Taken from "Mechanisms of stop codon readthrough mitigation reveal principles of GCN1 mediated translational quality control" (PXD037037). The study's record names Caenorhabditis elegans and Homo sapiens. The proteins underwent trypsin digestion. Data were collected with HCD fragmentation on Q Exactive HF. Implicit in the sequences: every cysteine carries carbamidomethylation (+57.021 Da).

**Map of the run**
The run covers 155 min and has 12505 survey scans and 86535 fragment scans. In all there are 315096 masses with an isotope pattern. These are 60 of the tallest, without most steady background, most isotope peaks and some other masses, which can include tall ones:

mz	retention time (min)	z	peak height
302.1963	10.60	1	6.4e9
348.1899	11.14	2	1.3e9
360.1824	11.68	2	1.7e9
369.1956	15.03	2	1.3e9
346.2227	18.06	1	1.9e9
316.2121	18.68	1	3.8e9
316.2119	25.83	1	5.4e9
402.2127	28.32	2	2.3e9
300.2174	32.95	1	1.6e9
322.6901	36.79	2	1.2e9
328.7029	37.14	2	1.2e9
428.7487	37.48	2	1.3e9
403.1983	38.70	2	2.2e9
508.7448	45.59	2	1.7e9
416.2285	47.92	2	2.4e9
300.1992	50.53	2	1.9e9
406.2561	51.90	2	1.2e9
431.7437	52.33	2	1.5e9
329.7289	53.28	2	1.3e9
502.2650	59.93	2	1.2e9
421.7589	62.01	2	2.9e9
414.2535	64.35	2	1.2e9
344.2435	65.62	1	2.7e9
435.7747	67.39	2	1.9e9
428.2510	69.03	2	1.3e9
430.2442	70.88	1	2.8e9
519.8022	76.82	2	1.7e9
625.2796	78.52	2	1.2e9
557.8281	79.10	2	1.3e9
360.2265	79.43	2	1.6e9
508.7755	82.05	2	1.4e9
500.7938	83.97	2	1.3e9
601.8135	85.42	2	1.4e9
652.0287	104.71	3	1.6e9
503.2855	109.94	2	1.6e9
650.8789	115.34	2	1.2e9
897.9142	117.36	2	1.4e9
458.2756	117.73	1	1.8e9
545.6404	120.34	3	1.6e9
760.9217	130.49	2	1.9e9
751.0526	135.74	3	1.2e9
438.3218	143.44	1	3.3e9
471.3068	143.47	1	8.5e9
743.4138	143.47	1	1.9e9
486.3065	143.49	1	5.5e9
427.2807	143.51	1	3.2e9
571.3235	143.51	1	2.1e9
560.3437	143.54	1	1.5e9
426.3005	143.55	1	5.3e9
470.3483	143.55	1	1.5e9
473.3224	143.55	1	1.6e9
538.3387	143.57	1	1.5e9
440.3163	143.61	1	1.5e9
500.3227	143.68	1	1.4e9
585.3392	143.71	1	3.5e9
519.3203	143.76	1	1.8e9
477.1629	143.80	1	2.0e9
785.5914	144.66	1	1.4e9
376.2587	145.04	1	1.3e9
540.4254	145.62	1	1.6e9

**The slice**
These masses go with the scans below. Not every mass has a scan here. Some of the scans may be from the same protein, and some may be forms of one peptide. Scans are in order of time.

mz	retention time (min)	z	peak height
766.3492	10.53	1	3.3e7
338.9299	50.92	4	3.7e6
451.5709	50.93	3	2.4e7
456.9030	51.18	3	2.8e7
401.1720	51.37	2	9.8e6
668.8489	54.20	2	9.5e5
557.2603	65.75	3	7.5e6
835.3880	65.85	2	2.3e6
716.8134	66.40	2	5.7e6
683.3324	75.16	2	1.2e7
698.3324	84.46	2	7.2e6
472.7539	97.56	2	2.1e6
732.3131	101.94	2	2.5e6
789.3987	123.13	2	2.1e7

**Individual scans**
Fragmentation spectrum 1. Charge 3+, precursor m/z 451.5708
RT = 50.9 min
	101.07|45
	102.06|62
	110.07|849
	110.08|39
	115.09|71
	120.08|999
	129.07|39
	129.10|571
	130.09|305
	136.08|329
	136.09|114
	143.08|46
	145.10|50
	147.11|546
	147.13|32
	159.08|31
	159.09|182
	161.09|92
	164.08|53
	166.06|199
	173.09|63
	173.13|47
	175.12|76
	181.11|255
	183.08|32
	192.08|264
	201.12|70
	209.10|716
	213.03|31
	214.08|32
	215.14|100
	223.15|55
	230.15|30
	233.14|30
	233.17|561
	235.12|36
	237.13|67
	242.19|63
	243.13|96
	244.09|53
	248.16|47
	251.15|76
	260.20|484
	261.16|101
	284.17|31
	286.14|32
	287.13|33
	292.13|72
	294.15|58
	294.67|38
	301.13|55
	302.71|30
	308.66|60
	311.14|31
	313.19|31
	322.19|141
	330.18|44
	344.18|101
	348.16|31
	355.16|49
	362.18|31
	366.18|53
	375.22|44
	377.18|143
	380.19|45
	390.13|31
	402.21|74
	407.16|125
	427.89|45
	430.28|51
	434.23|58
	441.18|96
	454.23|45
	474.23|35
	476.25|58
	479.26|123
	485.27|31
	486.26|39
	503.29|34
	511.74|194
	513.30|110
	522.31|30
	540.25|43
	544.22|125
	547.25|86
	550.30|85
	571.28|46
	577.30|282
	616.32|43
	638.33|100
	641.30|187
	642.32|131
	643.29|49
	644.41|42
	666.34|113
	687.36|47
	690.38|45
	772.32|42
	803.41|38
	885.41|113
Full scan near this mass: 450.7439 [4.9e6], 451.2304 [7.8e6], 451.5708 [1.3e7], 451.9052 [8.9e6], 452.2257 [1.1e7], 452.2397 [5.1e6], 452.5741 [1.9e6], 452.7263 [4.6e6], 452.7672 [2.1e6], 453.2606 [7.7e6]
Explained peaks: 147.11 (y1) | 260.20 (y2) | 375.22 (y3) | 503.29 (y4) | 666.34 (y5) | 803.41 (y6) | 402.21 (y6^2) | 427.89 (y10^3) | 209.10 (b2) | 322.19 (b3) | 550.30 (b5) | 687.36 (b6) | 344.18 (b6^2) | 547.25 (b9^2) | 129.10 (y1-H2O) | 130.09 (y1-NH3) | 242.19 (y2-H2O) | 485.27 (y4-H2O) | 486.26 (y4-NH3) | 181.11 (a2) | 362.18 (internal HLE-H2O) | 366.18 (internal EVH) | 380.19 (internal HLE) | 407.16 (internal YQD) | 479.26 (internal HLEV) | 544.22 (internal HYQD) | 101.07 (imm. Q) | 102.06 (imm. E) | 110.07 (imm. H) | 136.08 (imm. Y)
Leading candidate: AHLEVHYQDLK
How sure: 0.99
Alternative assignments: nothing close
Source protein: Nucleoside diphosphate kinase (ndk-1, Q93576)

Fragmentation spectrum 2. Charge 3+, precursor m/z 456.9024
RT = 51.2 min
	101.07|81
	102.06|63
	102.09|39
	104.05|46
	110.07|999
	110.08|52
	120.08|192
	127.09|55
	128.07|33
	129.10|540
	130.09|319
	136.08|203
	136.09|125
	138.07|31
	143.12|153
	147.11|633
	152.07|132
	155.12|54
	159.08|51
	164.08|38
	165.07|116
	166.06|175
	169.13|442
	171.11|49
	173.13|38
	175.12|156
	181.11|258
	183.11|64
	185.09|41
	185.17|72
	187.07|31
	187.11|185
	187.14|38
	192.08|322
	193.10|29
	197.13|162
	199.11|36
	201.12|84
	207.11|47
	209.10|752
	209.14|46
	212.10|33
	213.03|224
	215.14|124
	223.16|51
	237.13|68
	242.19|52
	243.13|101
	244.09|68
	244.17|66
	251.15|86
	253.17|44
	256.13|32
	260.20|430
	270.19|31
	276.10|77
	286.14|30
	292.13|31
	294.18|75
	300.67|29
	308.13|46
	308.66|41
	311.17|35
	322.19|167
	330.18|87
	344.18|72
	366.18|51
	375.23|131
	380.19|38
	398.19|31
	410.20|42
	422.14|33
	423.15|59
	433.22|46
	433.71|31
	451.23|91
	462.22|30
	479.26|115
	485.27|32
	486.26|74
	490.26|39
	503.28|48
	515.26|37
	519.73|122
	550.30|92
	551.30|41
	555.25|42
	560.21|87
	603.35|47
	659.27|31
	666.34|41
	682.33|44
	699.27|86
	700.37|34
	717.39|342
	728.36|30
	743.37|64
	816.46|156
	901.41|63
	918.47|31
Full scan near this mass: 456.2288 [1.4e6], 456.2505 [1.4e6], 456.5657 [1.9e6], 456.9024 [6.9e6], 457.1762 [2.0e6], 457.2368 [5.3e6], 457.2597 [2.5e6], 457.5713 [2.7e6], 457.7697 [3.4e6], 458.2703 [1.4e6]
Explained peaks: -
Leading candidate: unassigned

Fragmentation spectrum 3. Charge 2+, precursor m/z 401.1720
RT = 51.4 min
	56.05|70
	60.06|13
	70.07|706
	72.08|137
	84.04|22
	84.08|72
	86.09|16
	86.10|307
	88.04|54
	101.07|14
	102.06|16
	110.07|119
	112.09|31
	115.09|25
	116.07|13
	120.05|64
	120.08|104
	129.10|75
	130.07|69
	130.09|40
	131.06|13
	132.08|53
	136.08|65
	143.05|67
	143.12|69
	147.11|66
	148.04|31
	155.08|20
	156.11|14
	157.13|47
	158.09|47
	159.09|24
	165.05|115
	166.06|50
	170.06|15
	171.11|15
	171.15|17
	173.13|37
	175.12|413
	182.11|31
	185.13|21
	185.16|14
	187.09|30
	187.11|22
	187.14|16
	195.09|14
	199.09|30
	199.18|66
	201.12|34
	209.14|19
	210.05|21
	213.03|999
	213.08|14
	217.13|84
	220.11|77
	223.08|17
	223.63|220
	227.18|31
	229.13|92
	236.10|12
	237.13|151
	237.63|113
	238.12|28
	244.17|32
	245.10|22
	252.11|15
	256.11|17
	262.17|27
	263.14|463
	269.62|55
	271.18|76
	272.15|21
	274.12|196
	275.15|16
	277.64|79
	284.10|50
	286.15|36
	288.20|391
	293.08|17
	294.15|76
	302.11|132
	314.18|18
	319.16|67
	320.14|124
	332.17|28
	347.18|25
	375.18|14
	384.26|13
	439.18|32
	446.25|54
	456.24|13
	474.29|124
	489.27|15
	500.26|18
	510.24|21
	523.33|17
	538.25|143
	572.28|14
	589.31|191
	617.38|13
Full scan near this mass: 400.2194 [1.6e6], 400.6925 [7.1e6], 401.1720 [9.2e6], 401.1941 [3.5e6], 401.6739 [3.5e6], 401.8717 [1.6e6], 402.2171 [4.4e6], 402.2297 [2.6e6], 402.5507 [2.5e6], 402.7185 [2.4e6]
Explained peaks: -
Leading candidate: unassigned

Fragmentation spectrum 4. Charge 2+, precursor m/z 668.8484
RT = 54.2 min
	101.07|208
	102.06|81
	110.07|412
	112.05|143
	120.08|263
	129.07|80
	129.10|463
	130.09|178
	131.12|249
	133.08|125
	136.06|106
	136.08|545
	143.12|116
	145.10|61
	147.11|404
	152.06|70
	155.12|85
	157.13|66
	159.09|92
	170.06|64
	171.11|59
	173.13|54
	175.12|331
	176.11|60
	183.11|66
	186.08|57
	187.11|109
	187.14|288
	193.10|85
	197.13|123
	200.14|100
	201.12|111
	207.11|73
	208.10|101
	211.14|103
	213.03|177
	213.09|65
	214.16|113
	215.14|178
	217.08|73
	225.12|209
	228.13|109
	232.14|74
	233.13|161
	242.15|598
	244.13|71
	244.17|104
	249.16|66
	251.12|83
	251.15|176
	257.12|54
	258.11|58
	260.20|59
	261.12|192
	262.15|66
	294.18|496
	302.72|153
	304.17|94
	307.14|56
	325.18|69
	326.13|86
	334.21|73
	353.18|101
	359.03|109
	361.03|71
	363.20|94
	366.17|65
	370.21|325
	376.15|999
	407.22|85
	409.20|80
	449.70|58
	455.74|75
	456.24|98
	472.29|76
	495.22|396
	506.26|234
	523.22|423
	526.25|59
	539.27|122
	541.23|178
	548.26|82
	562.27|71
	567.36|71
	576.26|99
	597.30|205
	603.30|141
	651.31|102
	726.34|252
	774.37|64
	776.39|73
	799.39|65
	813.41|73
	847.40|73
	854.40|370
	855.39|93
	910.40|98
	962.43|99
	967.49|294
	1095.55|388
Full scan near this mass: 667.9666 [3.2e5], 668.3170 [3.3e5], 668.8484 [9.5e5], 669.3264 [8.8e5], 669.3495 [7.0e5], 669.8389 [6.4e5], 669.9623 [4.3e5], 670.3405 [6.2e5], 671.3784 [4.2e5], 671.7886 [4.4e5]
Explained peaks: 175.12 (y1) | 262.15 (y2) | 363.20 (y3) | 597.30 (y5) | 726.34 (y6) | 854.40 (y7) | 967.49 (y8) | 1095.55 (y9) | 242.15 (b2) | 370.21 (b3) | 539.27 (y9-H2O^2) | 603.30 (y10-H2O^2) | 225.12 (b2-NH3) | 353.18 (b3-NH3) | 214.16 (a2) | 101.07 (imm. Q) | 102.06 (imm. E) | 136.08 (imm. Y)
Leading candidate: IQQIQEAYTSR
How sure: 0.99
Alternative assignments: nothing close
Source protein: Diphosphomevalonate decarboxylase (CELE_Y48B6A.13, Q9U294)

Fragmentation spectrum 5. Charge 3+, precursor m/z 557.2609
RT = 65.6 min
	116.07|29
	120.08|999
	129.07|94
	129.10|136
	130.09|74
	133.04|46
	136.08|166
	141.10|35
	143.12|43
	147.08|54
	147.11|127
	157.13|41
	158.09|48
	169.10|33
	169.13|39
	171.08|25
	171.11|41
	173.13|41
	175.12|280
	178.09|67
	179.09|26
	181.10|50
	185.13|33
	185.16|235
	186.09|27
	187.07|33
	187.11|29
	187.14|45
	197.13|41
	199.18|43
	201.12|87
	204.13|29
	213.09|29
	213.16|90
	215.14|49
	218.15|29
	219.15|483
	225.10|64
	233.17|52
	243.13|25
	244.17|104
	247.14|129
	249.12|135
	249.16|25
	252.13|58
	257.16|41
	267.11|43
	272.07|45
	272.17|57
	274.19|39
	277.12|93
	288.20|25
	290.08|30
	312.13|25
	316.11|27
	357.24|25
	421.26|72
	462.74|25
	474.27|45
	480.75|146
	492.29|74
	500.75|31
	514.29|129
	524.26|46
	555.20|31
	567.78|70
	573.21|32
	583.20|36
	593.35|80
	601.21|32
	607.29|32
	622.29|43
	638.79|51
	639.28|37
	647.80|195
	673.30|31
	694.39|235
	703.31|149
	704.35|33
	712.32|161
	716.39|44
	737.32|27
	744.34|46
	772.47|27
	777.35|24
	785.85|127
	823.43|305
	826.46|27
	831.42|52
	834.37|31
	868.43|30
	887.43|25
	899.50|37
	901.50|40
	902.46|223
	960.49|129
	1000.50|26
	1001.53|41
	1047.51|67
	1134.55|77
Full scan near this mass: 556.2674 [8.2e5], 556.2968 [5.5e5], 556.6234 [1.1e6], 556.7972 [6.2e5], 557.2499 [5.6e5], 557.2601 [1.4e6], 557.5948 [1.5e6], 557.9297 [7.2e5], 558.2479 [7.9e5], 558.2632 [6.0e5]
Explained peaks: 175.12 (y1) | 274.19 (y2) | 421.26 (y3) | 492.29 (y4) | 593.35 (y5) | 694.39 (y6) | 823.43 (y7) | 960.49 (y8) | 480.75 (y8^2) | 1047.51 (y9) | 524.26 (y9^2) | 1134.55 (y10) | 567.78 (y10^2) | 647.80 (y11^2) | 712.32 (y12^2) | 785.85 (y13^2) | 247.14 (b2) | 158.09 (y1-NH3) | 257.16 (y2-NH3) | 638.79 (y11-H2O^2) | 639.28 (y11-NH3^2) | 703.31 (y12-H2O^2) | 219.15 (a2) | 225.10 (internal SH) | 249.12 (internal FE-CO) | 267.11 (internal HE) | 272.07 (internal EC-H2O) | 277.12 (internal FE) | 290.08 (internal EC) | 120.08 (imm. F) | 133.04 (imm. C(cam))
Leading candidate: VFECSSHETTAFVR
How sure: 0.99
Alternative assignments: nothing close
Source protein: PAN domain protein (noah-2, Q9XUE5)

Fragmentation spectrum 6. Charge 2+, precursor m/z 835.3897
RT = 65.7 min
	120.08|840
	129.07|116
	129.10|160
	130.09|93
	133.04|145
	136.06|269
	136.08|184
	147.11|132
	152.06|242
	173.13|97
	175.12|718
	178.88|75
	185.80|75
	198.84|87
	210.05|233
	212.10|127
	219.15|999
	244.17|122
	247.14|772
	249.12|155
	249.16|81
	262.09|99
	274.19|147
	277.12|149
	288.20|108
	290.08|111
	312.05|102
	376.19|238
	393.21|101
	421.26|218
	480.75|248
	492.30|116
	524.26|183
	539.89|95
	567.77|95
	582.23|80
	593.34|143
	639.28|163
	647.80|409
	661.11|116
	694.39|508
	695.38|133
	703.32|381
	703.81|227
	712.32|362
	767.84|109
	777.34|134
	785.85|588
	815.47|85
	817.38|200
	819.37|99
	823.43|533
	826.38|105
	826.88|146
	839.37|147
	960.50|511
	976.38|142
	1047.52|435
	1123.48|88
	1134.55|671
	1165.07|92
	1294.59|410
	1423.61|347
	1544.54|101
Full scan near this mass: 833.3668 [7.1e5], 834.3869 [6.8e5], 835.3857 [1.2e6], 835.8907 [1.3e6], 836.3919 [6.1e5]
Same neutral mass as scan 5, at another charge and at about the same time. Recurring here: that scan's y8^2, y9, y9^2, y10, y10^2, y11^2, y12^2 and y13^2.
Explained peaks: 175.12 (y1) | 274.19 (y2) | 421.26 (y3) | 492.30 (y4) | 593.34 (y5) | 694.39 (y6) | 823.43 (y7) | 960.50 (y8) | 480.75 (y8^2) | 1047.52 (y9) | 524.26 (y9^2) | 1134.55 (y10) | 567.77 (y10^2) | 1294.59 (y11) | 647.80 (y11^2) | 1423.61 (y12) | 712.32 (y12^2) | 785.85 (y13^2) | 247.14 (b2) | 376.19 (b3) | 976.38 (b8) | 639.28 (y11-NH3^2) | 703.32 (y12-H2O^2) | 703.81 (y12-NH3^2) | 777.34 (y13-NH3^2) | 219.15 (a2) | 826.38 (prec-H2O^2) | 826.88 (prec-NH3^2) | 249.12 (internal FE-CO) | 262.09 (internal EC-CO) | 277.12 (internal FE) | 290.08 (internal EC) | 120.08 (imm. F) | 133.04 (imm. C(cam))
Leading candidate: VFECSSHETTAFVR
How sure: 0.99
Alternative assignments: nothing close
Source protein: PAN domain protein (noah-2, Q9XUE5)

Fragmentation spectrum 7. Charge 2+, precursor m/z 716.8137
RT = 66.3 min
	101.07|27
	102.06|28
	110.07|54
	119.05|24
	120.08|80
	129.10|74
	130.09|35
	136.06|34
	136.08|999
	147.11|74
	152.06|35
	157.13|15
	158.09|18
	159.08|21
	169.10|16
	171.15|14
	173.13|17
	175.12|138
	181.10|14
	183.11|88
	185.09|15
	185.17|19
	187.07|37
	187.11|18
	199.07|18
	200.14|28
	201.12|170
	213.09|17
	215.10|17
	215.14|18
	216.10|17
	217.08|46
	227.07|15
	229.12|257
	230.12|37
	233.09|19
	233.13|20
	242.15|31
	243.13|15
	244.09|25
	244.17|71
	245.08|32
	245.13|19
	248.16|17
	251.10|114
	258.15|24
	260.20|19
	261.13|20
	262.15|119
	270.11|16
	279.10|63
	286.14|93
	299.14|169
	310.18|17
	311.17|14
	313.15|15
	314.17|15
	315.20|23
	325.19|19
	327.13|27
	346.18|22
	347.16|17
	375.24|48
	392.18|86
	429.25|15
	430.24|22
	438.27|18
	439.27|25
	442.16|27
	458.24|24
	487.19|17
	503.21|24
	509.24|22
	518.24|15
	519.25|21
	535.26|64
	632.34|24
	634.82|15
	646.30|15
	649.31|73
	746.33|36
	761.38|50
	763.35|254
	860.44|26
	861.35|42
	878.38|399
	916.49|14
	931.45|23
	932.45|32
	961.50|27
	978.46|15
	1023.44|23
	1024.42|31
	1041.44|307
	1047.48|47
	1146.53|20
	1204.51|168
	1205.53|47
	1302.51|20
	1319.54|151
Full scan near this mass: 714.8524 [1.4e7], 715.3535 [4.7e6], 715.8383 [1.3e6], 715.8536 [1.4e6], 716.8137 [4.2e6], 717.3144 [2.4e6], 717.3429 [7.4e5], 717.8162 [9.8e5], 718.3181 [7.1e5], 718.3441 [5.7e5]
Explained peaks: 175.12 (y1) | 262.15 (y2) | 375.24 (y3) | 535.26 (y4) | 649.31 (y5) | 763.35 (y6) | 878.38 (y7) | 1041.44 (y8) | 1204.51 (y9) | 1319.54 (y10) | 229.12 (b2) | 392.18 (b3) | 158.09 (y1-NH3) | 245.13 (y2-NH3) | 518.24 (y4-NH3) | 746.33 (y6-NH3) | 861.35 (y7-NH3) | 1023.44 (y8-H2O) | 1024.42 (y8-NH3) | 1302.51 (y10-NH3) | 201.12 (a2) | 251.10 (internal DY-CO) | 279.10 (internal DY) | 299.14 (internal YY-CO) | 327.13 (internal YY) | 442.16 (internal DYY) | 136.08 (imm. Y)
Leading candidate: IDYYDNNCLSR
How sure: 0.99
Alternative assignments: nothing close
Source protein: PAN domain protein (noah-2, Q9XUE5)
Further peaks fit a co-eluting peptide: LDDETVELSQER [z=2] - 519.25 (y4) | 632.34 (y5) | 761.38 (y6) | 961.50 (y8)

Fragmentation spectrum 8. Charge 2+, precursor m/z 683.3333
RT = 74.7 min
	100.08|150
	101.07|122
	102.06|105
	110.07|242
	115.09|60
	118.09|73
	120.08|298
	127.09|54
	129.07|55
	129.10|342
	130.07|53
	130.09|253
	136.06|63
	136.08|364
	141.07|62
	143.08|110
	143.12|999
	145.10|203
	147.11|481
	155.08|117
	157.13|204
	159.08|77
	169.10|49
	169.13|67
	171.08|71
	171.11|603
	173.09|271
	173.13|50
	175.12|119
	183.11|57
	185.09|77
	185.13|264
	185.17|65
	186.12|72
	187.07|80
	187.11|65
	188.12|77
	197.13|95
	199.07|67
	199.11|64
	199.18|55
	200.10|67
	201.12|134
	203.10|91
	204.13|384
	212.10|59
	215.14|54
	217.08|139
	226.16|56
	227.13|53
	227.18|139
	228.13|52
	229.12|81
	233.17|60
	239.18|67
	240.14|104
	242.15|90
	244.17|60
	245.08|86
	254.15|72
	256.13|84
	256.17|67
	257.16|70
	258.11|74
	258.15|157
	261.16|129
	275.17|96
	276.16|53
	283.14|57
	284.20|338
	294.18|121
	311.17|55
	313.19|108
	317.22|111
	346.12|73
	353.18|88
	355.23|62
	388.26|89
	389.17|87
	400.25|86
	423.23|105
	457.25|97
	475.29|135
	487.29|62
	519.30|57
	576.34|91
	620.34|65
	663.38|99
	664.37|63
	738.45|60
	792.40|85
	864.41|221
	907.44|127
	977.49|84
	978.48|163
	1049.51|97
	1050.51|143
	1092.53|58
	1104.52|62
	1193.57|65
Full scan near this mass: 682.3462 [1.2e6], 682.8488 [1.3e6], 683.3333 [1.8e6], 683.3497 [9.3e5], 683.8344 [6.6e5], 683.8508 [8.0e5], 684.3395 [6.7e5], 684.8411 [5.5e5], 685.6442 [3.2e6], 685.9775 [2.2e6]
Explained peaks: 147.11 (y1) | 275.17 (y2) | 388.26 (y3) | 519.30 (y4) | 620.34 (y5) | 864.41 (y7) | 977.49 (y8) | 1092.53 (y9) | 1193.57 (y10) | 173.09 (b2) | 389.17 (b4) | 129.10 (y1-H2O) | 130.09 (y1-NH3) | 257.16 (y2-H2O) | 258.15 (y2-NH3) | 155.08 (b2-H2O) | 256.13 (b3-H2O) | 145.10 (a2) | 101.07 (imm. Q) | 102.06 (imm. E)
Leading candidate: ATTDIDETMLQK
How sure: 0.99
Alternative assignments: nothing close
Source protein: Dual oxidase 1 (bli-3, O61213)

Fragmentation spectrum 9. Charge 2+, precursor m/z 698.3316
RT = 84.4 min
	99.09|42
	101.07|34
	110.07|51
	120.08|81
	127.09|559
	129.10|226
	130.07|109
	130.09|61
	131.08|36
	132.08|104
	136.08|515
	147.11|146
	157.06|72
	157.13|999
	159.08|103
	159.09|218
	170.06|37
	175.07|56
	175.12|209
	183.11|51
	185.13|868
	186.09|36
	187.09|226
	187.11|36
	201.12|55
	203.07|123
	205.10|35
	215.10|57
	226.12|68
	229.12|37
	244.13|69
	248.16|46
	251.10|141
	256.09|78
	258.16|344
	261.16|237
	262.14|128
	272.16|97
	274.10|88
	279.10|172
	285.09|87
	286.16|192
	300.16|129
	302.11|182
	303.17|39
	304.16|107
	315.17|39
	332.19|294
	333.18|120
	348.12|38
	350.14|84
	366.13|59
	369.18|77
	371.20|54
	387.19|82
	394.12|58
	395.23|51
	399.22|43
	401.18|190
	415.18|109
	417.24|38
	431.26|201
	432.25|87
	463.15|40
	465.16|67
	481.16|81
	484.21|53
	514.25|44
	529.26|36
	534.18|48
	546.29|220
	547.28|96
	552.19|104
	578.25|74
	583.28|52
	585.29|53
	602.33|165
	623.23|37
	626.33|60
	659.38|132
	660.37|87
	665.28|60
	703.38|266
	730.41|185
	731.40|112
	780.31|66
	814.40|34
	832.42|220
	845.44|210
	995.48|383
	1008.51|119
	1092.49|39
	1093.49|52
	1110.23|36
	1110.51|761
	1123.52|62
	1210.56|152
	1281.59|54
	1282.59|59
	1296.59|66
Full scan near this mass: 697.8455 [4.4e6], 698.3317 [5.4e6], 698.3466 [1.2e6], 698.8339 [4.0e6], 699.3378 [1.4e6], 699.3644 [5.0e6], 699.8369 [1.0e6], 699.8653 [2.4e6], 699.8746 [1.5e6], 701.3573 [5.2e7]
Explained peaks: 175.12 (y1) | 304.16 (y2) | 417.24 (y3) | 602.33 (y5) | 703.38 (y6) | 832.42 (y7) | 995.48 (y8) | 1110.51 (y9) | 1296.59 (y10) | 286.16 (b2) | 401.18 (b3) | 1092.49 (b9) | 814.40 (y7-H2O) | 1093.49 (y9-NH3) | 258.16 (a2) | 101.07 (imm. Q) | 136.08 (imm. Y) | 159.09 (imm. W)
Leading candidate: VWDYETGQLER
How sure: 0.99
Alternative assignments: nothing close
Source protein: Lissencephaly-1 homolog (lis-1, Q9NDC9)
Further peaks fit a co-eluting peptide: LASDYDALDVANK [z=2] - 147.11 (y1) | 185.13 (b2) | 261.16 (y2) | 272.16 (b3) | 332.19 (y3) | 387.19 (b4) | 431.26 (y4) | 546.29 (y5) | 659.38 (y6) | 665.28 (b6) | 730.41 (y7) | 845.44 (y8) | 1008.51 (y9) | 1210.56 (y11)

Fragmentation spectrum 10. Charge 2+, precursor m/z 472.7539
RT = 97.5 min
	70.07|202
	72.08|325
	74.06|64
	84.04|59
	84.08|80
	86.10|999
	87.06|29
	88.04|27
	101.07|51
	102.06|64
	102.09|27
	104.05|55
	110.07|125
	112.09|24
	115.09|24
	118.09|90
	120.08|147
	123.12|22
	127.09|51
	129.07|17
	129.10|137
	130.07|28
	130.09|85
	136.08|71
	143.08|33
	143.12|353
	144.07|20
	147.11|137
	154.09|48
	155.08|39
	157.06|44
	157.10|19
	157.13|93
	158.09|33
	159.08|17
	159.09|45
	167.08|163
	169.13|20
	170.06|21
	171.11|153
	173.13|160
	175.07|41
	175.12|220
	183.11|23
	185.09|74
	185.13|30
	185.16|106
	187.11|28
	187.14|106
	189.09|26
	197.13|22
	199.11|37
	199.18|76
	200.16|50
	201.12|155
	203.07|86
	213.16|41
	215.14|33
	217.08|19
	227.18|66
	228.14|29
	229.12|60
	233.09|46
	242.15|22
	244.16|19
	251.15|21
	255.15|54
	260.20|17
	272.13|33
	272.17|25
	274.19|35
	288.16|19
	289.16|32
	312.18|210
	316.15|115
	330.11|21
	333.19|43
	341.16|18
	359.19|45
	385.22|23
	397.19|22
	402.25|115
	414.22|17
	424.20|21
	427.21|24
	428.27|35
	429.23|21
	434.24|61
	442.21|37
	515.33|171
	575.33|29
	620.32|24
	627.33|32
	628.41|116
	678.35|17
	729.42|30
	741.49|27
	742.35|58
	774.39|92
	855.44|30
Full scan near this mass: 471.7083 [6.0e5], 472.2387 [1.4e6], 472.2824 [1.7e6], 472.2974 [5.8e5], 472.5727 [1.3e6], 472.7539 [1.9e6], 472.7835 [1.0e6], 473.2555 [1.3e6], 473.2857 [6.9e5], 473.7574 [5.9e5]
Explained peaks: 147.11 (y1) | 333.19 (y2) | 434.24 (y3) | 620.32 (y4) | 359.19 (y5^2) | 774.39 (y6) | 171.11 (b2) | 228.14 (b3) | 129.10 (y1-H2O) | 130.09 (y1-NH3) | 143.12 (a2) | 341.16 (internal GPW) | 70.07 (imm. P) | 72.08 (imm. V) | 74.06 (imm. T) | 84.08 (imm. K-NH3) | 159.09 (imm. W)
Leading candidate: AVGPWTWK
How sure: 0.99
Alternative assignments: nothing close
Source protein: Dual oxidase 1 (bli-3, O61213)

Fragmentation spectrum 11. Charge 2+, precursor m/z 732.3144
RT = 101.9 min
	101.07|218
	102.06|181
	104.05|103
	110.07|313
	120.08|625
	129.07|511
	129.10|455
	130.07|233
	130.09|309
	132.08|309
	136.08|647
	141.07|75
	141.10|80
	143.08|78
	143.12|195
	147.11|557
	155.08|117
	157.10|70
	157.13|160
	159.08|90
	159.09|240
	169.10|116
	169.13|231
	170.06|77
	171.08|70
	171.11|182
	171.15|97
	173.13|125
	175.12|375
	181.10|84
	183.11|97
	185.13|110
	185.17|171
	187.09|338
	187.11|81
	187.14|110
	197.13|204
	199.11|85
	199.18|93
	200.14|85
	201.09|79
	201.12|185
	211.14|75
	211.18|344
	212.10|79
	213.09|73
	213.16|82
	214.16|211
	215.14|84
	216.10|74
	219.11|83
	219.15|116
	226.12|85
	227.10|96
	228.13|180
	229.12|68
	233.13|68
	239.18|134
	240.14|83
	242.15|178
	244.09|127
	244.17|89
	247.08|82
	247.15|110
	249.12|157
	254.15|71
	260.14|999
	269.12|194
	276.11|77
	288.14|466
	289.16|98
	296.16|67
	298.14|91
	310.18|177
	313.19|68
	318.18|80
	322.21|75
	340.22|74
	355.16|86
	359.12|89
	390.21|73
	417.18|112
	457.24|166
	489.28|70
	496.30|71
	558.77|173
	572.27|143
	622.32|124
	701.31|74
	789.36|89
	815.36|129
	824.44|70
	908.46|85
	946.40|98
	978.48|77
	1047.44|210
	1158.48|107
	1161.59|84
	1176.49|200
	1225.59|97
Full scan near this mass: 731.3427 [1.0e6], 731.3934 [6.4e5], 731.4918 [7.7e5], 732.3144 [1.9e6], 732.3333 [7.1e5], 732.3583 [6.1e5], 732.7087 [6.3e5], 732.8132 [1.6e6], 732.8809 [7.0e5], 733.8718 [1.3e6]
Explained peaks: 147.11 (y1) | 310.18 (y2) | 457.24 (y3) | 572.27 (y4) | 701.31 (y5) | 815.36 (y6) | 946.40 (y7) | 1047.44 (y8) | 1176.49 (y9) | 288.14 (b2) | 417.18 (b3) | 129.10 (y1-H2O) | 130.09 (y1-NH3) | 1158.48 (y9-H2O) | 260.14 (a2) | 359.12 (internal NED) | 102.06 (imm. E) | 104.05 (imm. M) | 120.08 (imm. F) | 136.08 (imm. Y) | 159.09 (imm. W)
Leading candidate: TWETMNEDFYK
How sure: 0.99
Alternative assignments: nothing close
Source protein: Dual oxidase 1 (bli-3, O61213)

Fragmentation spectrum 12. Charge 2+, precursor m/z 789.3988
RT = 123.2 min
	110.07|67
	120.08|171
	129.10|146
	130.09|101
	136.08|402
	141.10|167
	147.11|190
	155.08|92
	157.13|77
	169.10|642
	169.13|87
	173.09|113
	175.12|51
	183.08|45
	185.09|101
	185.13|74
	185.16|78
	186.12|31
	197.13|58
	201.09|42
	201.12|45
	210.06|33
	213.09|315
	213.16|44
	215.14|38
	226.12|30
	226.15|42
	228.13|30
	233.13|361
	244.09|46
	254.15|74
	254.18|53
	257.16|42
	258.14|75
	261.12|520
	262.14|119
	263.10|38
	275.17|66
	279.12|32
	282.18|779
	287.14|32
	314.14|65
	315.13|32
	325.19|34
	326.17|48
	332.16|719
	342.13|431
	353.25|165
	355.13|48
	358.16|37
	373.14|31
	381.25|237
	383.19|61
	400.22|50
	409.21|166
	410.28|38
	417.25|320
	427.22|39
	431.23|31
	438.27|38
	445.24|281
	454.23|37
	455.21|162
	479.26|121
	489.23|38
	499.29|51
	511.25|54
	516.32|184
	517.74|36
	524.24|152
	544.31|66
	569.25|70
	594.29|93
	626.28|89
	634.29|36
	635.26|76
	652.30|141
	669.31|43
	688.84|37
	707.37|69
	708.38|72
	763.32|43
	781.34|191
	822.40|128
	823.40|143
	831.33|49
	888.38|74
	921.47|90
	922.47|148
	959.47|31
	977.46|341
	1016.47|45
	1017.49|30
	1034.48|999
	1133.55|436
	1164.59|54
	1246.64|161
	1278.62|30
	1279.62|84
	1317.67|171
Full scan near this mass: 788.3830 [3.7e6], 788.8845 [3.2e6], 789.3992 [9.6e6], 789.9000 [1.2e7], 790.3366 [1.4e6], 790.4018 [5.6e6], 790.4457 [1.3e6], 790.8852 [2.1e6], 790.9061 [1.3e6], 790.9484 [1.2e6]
Explained peaks: 147.11 (y1) | 262.14 (y2) | 409.21 (y3) | 524.24 (y4) | 652.30 (y5) | 781.34 (y6) | 977.46 (y8) | 489.23 (y8^2) | 1034.48 (y9) | 517.74 (y9^2) | 1133.55 (y10) | 1246.64 (y11) | 1317.67 (y12) | 261.12 (b2) | 332.16 (b3) | 445.24 (b4) | 544.31 (b5) | 129.10 (y1-H2O) | 130.09 (y1-NH3) | 634.29 (y5-H2O) | 763.32 (y6-H2O) | 1016.47 (y9-H2O) | 233.13 (a2) | 417.25 (a4) | 516.32 (a5) | 141.10 (internal PA-CO) | 155.08 (internal GP) | 157.13 (internal AL-CO) | 169.10 (internal PA) | 169.13 (internal PV-CO) | 185.13 (internal AL) | 185.16 (internal LV-CO) | 197.13 (internal PV) | 213.16 (internal LV) | 244.09 (internal QD) | 254.15 (internal VGP) | 263.10 (internal DF) | 282.18 (internal PAL) | 326.17 (internal PVE) | 355.13 (internal EQD-H2O) | 373.14 (internal EQD) | 381.25 (internal PALV) | 383.19 (internal GPVE) | 438.27 (internal PALVG) | 454.23 (internal PVEQ) | 569.25 (internal PVEQD) | 120.08 (imm. F) | 136.08 (imm. Y)
Leading candidate: YPALVGPVEQDFDK
How sure: 0.99
Alternative assignments: nothing close
Source protein: PAN domain protein (noah-2, Q9XUE5)

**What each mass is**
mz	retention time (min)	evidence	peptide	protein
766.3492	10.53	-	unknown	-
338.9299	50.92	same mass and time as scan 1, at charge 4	AHLEVHYQDLK	ndk-1
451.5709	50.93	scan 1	AHLEVHYQDLK	ndk-1
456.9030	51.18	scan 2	unknown	-
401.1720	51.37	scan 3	unknown	-
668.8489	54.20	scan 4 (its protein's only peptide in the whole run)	IQQIQEAYTSR	Diphosphomevalonate decarboxylase (Q9U294) (rests on one peptide)
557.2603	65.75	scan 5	VFECSSHETTAFVR	noah-2
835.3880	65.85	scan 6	VFECSSHETTAFVR	noah-2
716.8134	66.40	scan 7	IDYYDNNCLSR	noah-2
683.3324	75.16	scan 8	ATTDIDETMLQK	bli-3
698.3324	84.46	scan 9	VWDYETGQLER	lis-1
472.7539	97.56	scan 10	AVGPWTWK	bli-3
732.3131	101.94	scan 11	TWETMNEDFYK	bli-3
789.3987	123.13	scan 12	YPALVGPVEQDFDK	noah-2

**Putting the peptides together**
- Scans 5, 6, 7 and 12: 3 peptides of PAN domain protein (noah-2, Q9XUE5). These scans cover residues 18-31, 197-207 and 583-596 of its 741 residues.
- Scans 8, 10 and 11: 3 peptides of Dual oxidase 1 (bli-3, O61213). These scans cover residues 443-453, 538-549 and 1281-1288 of its 1497 residues.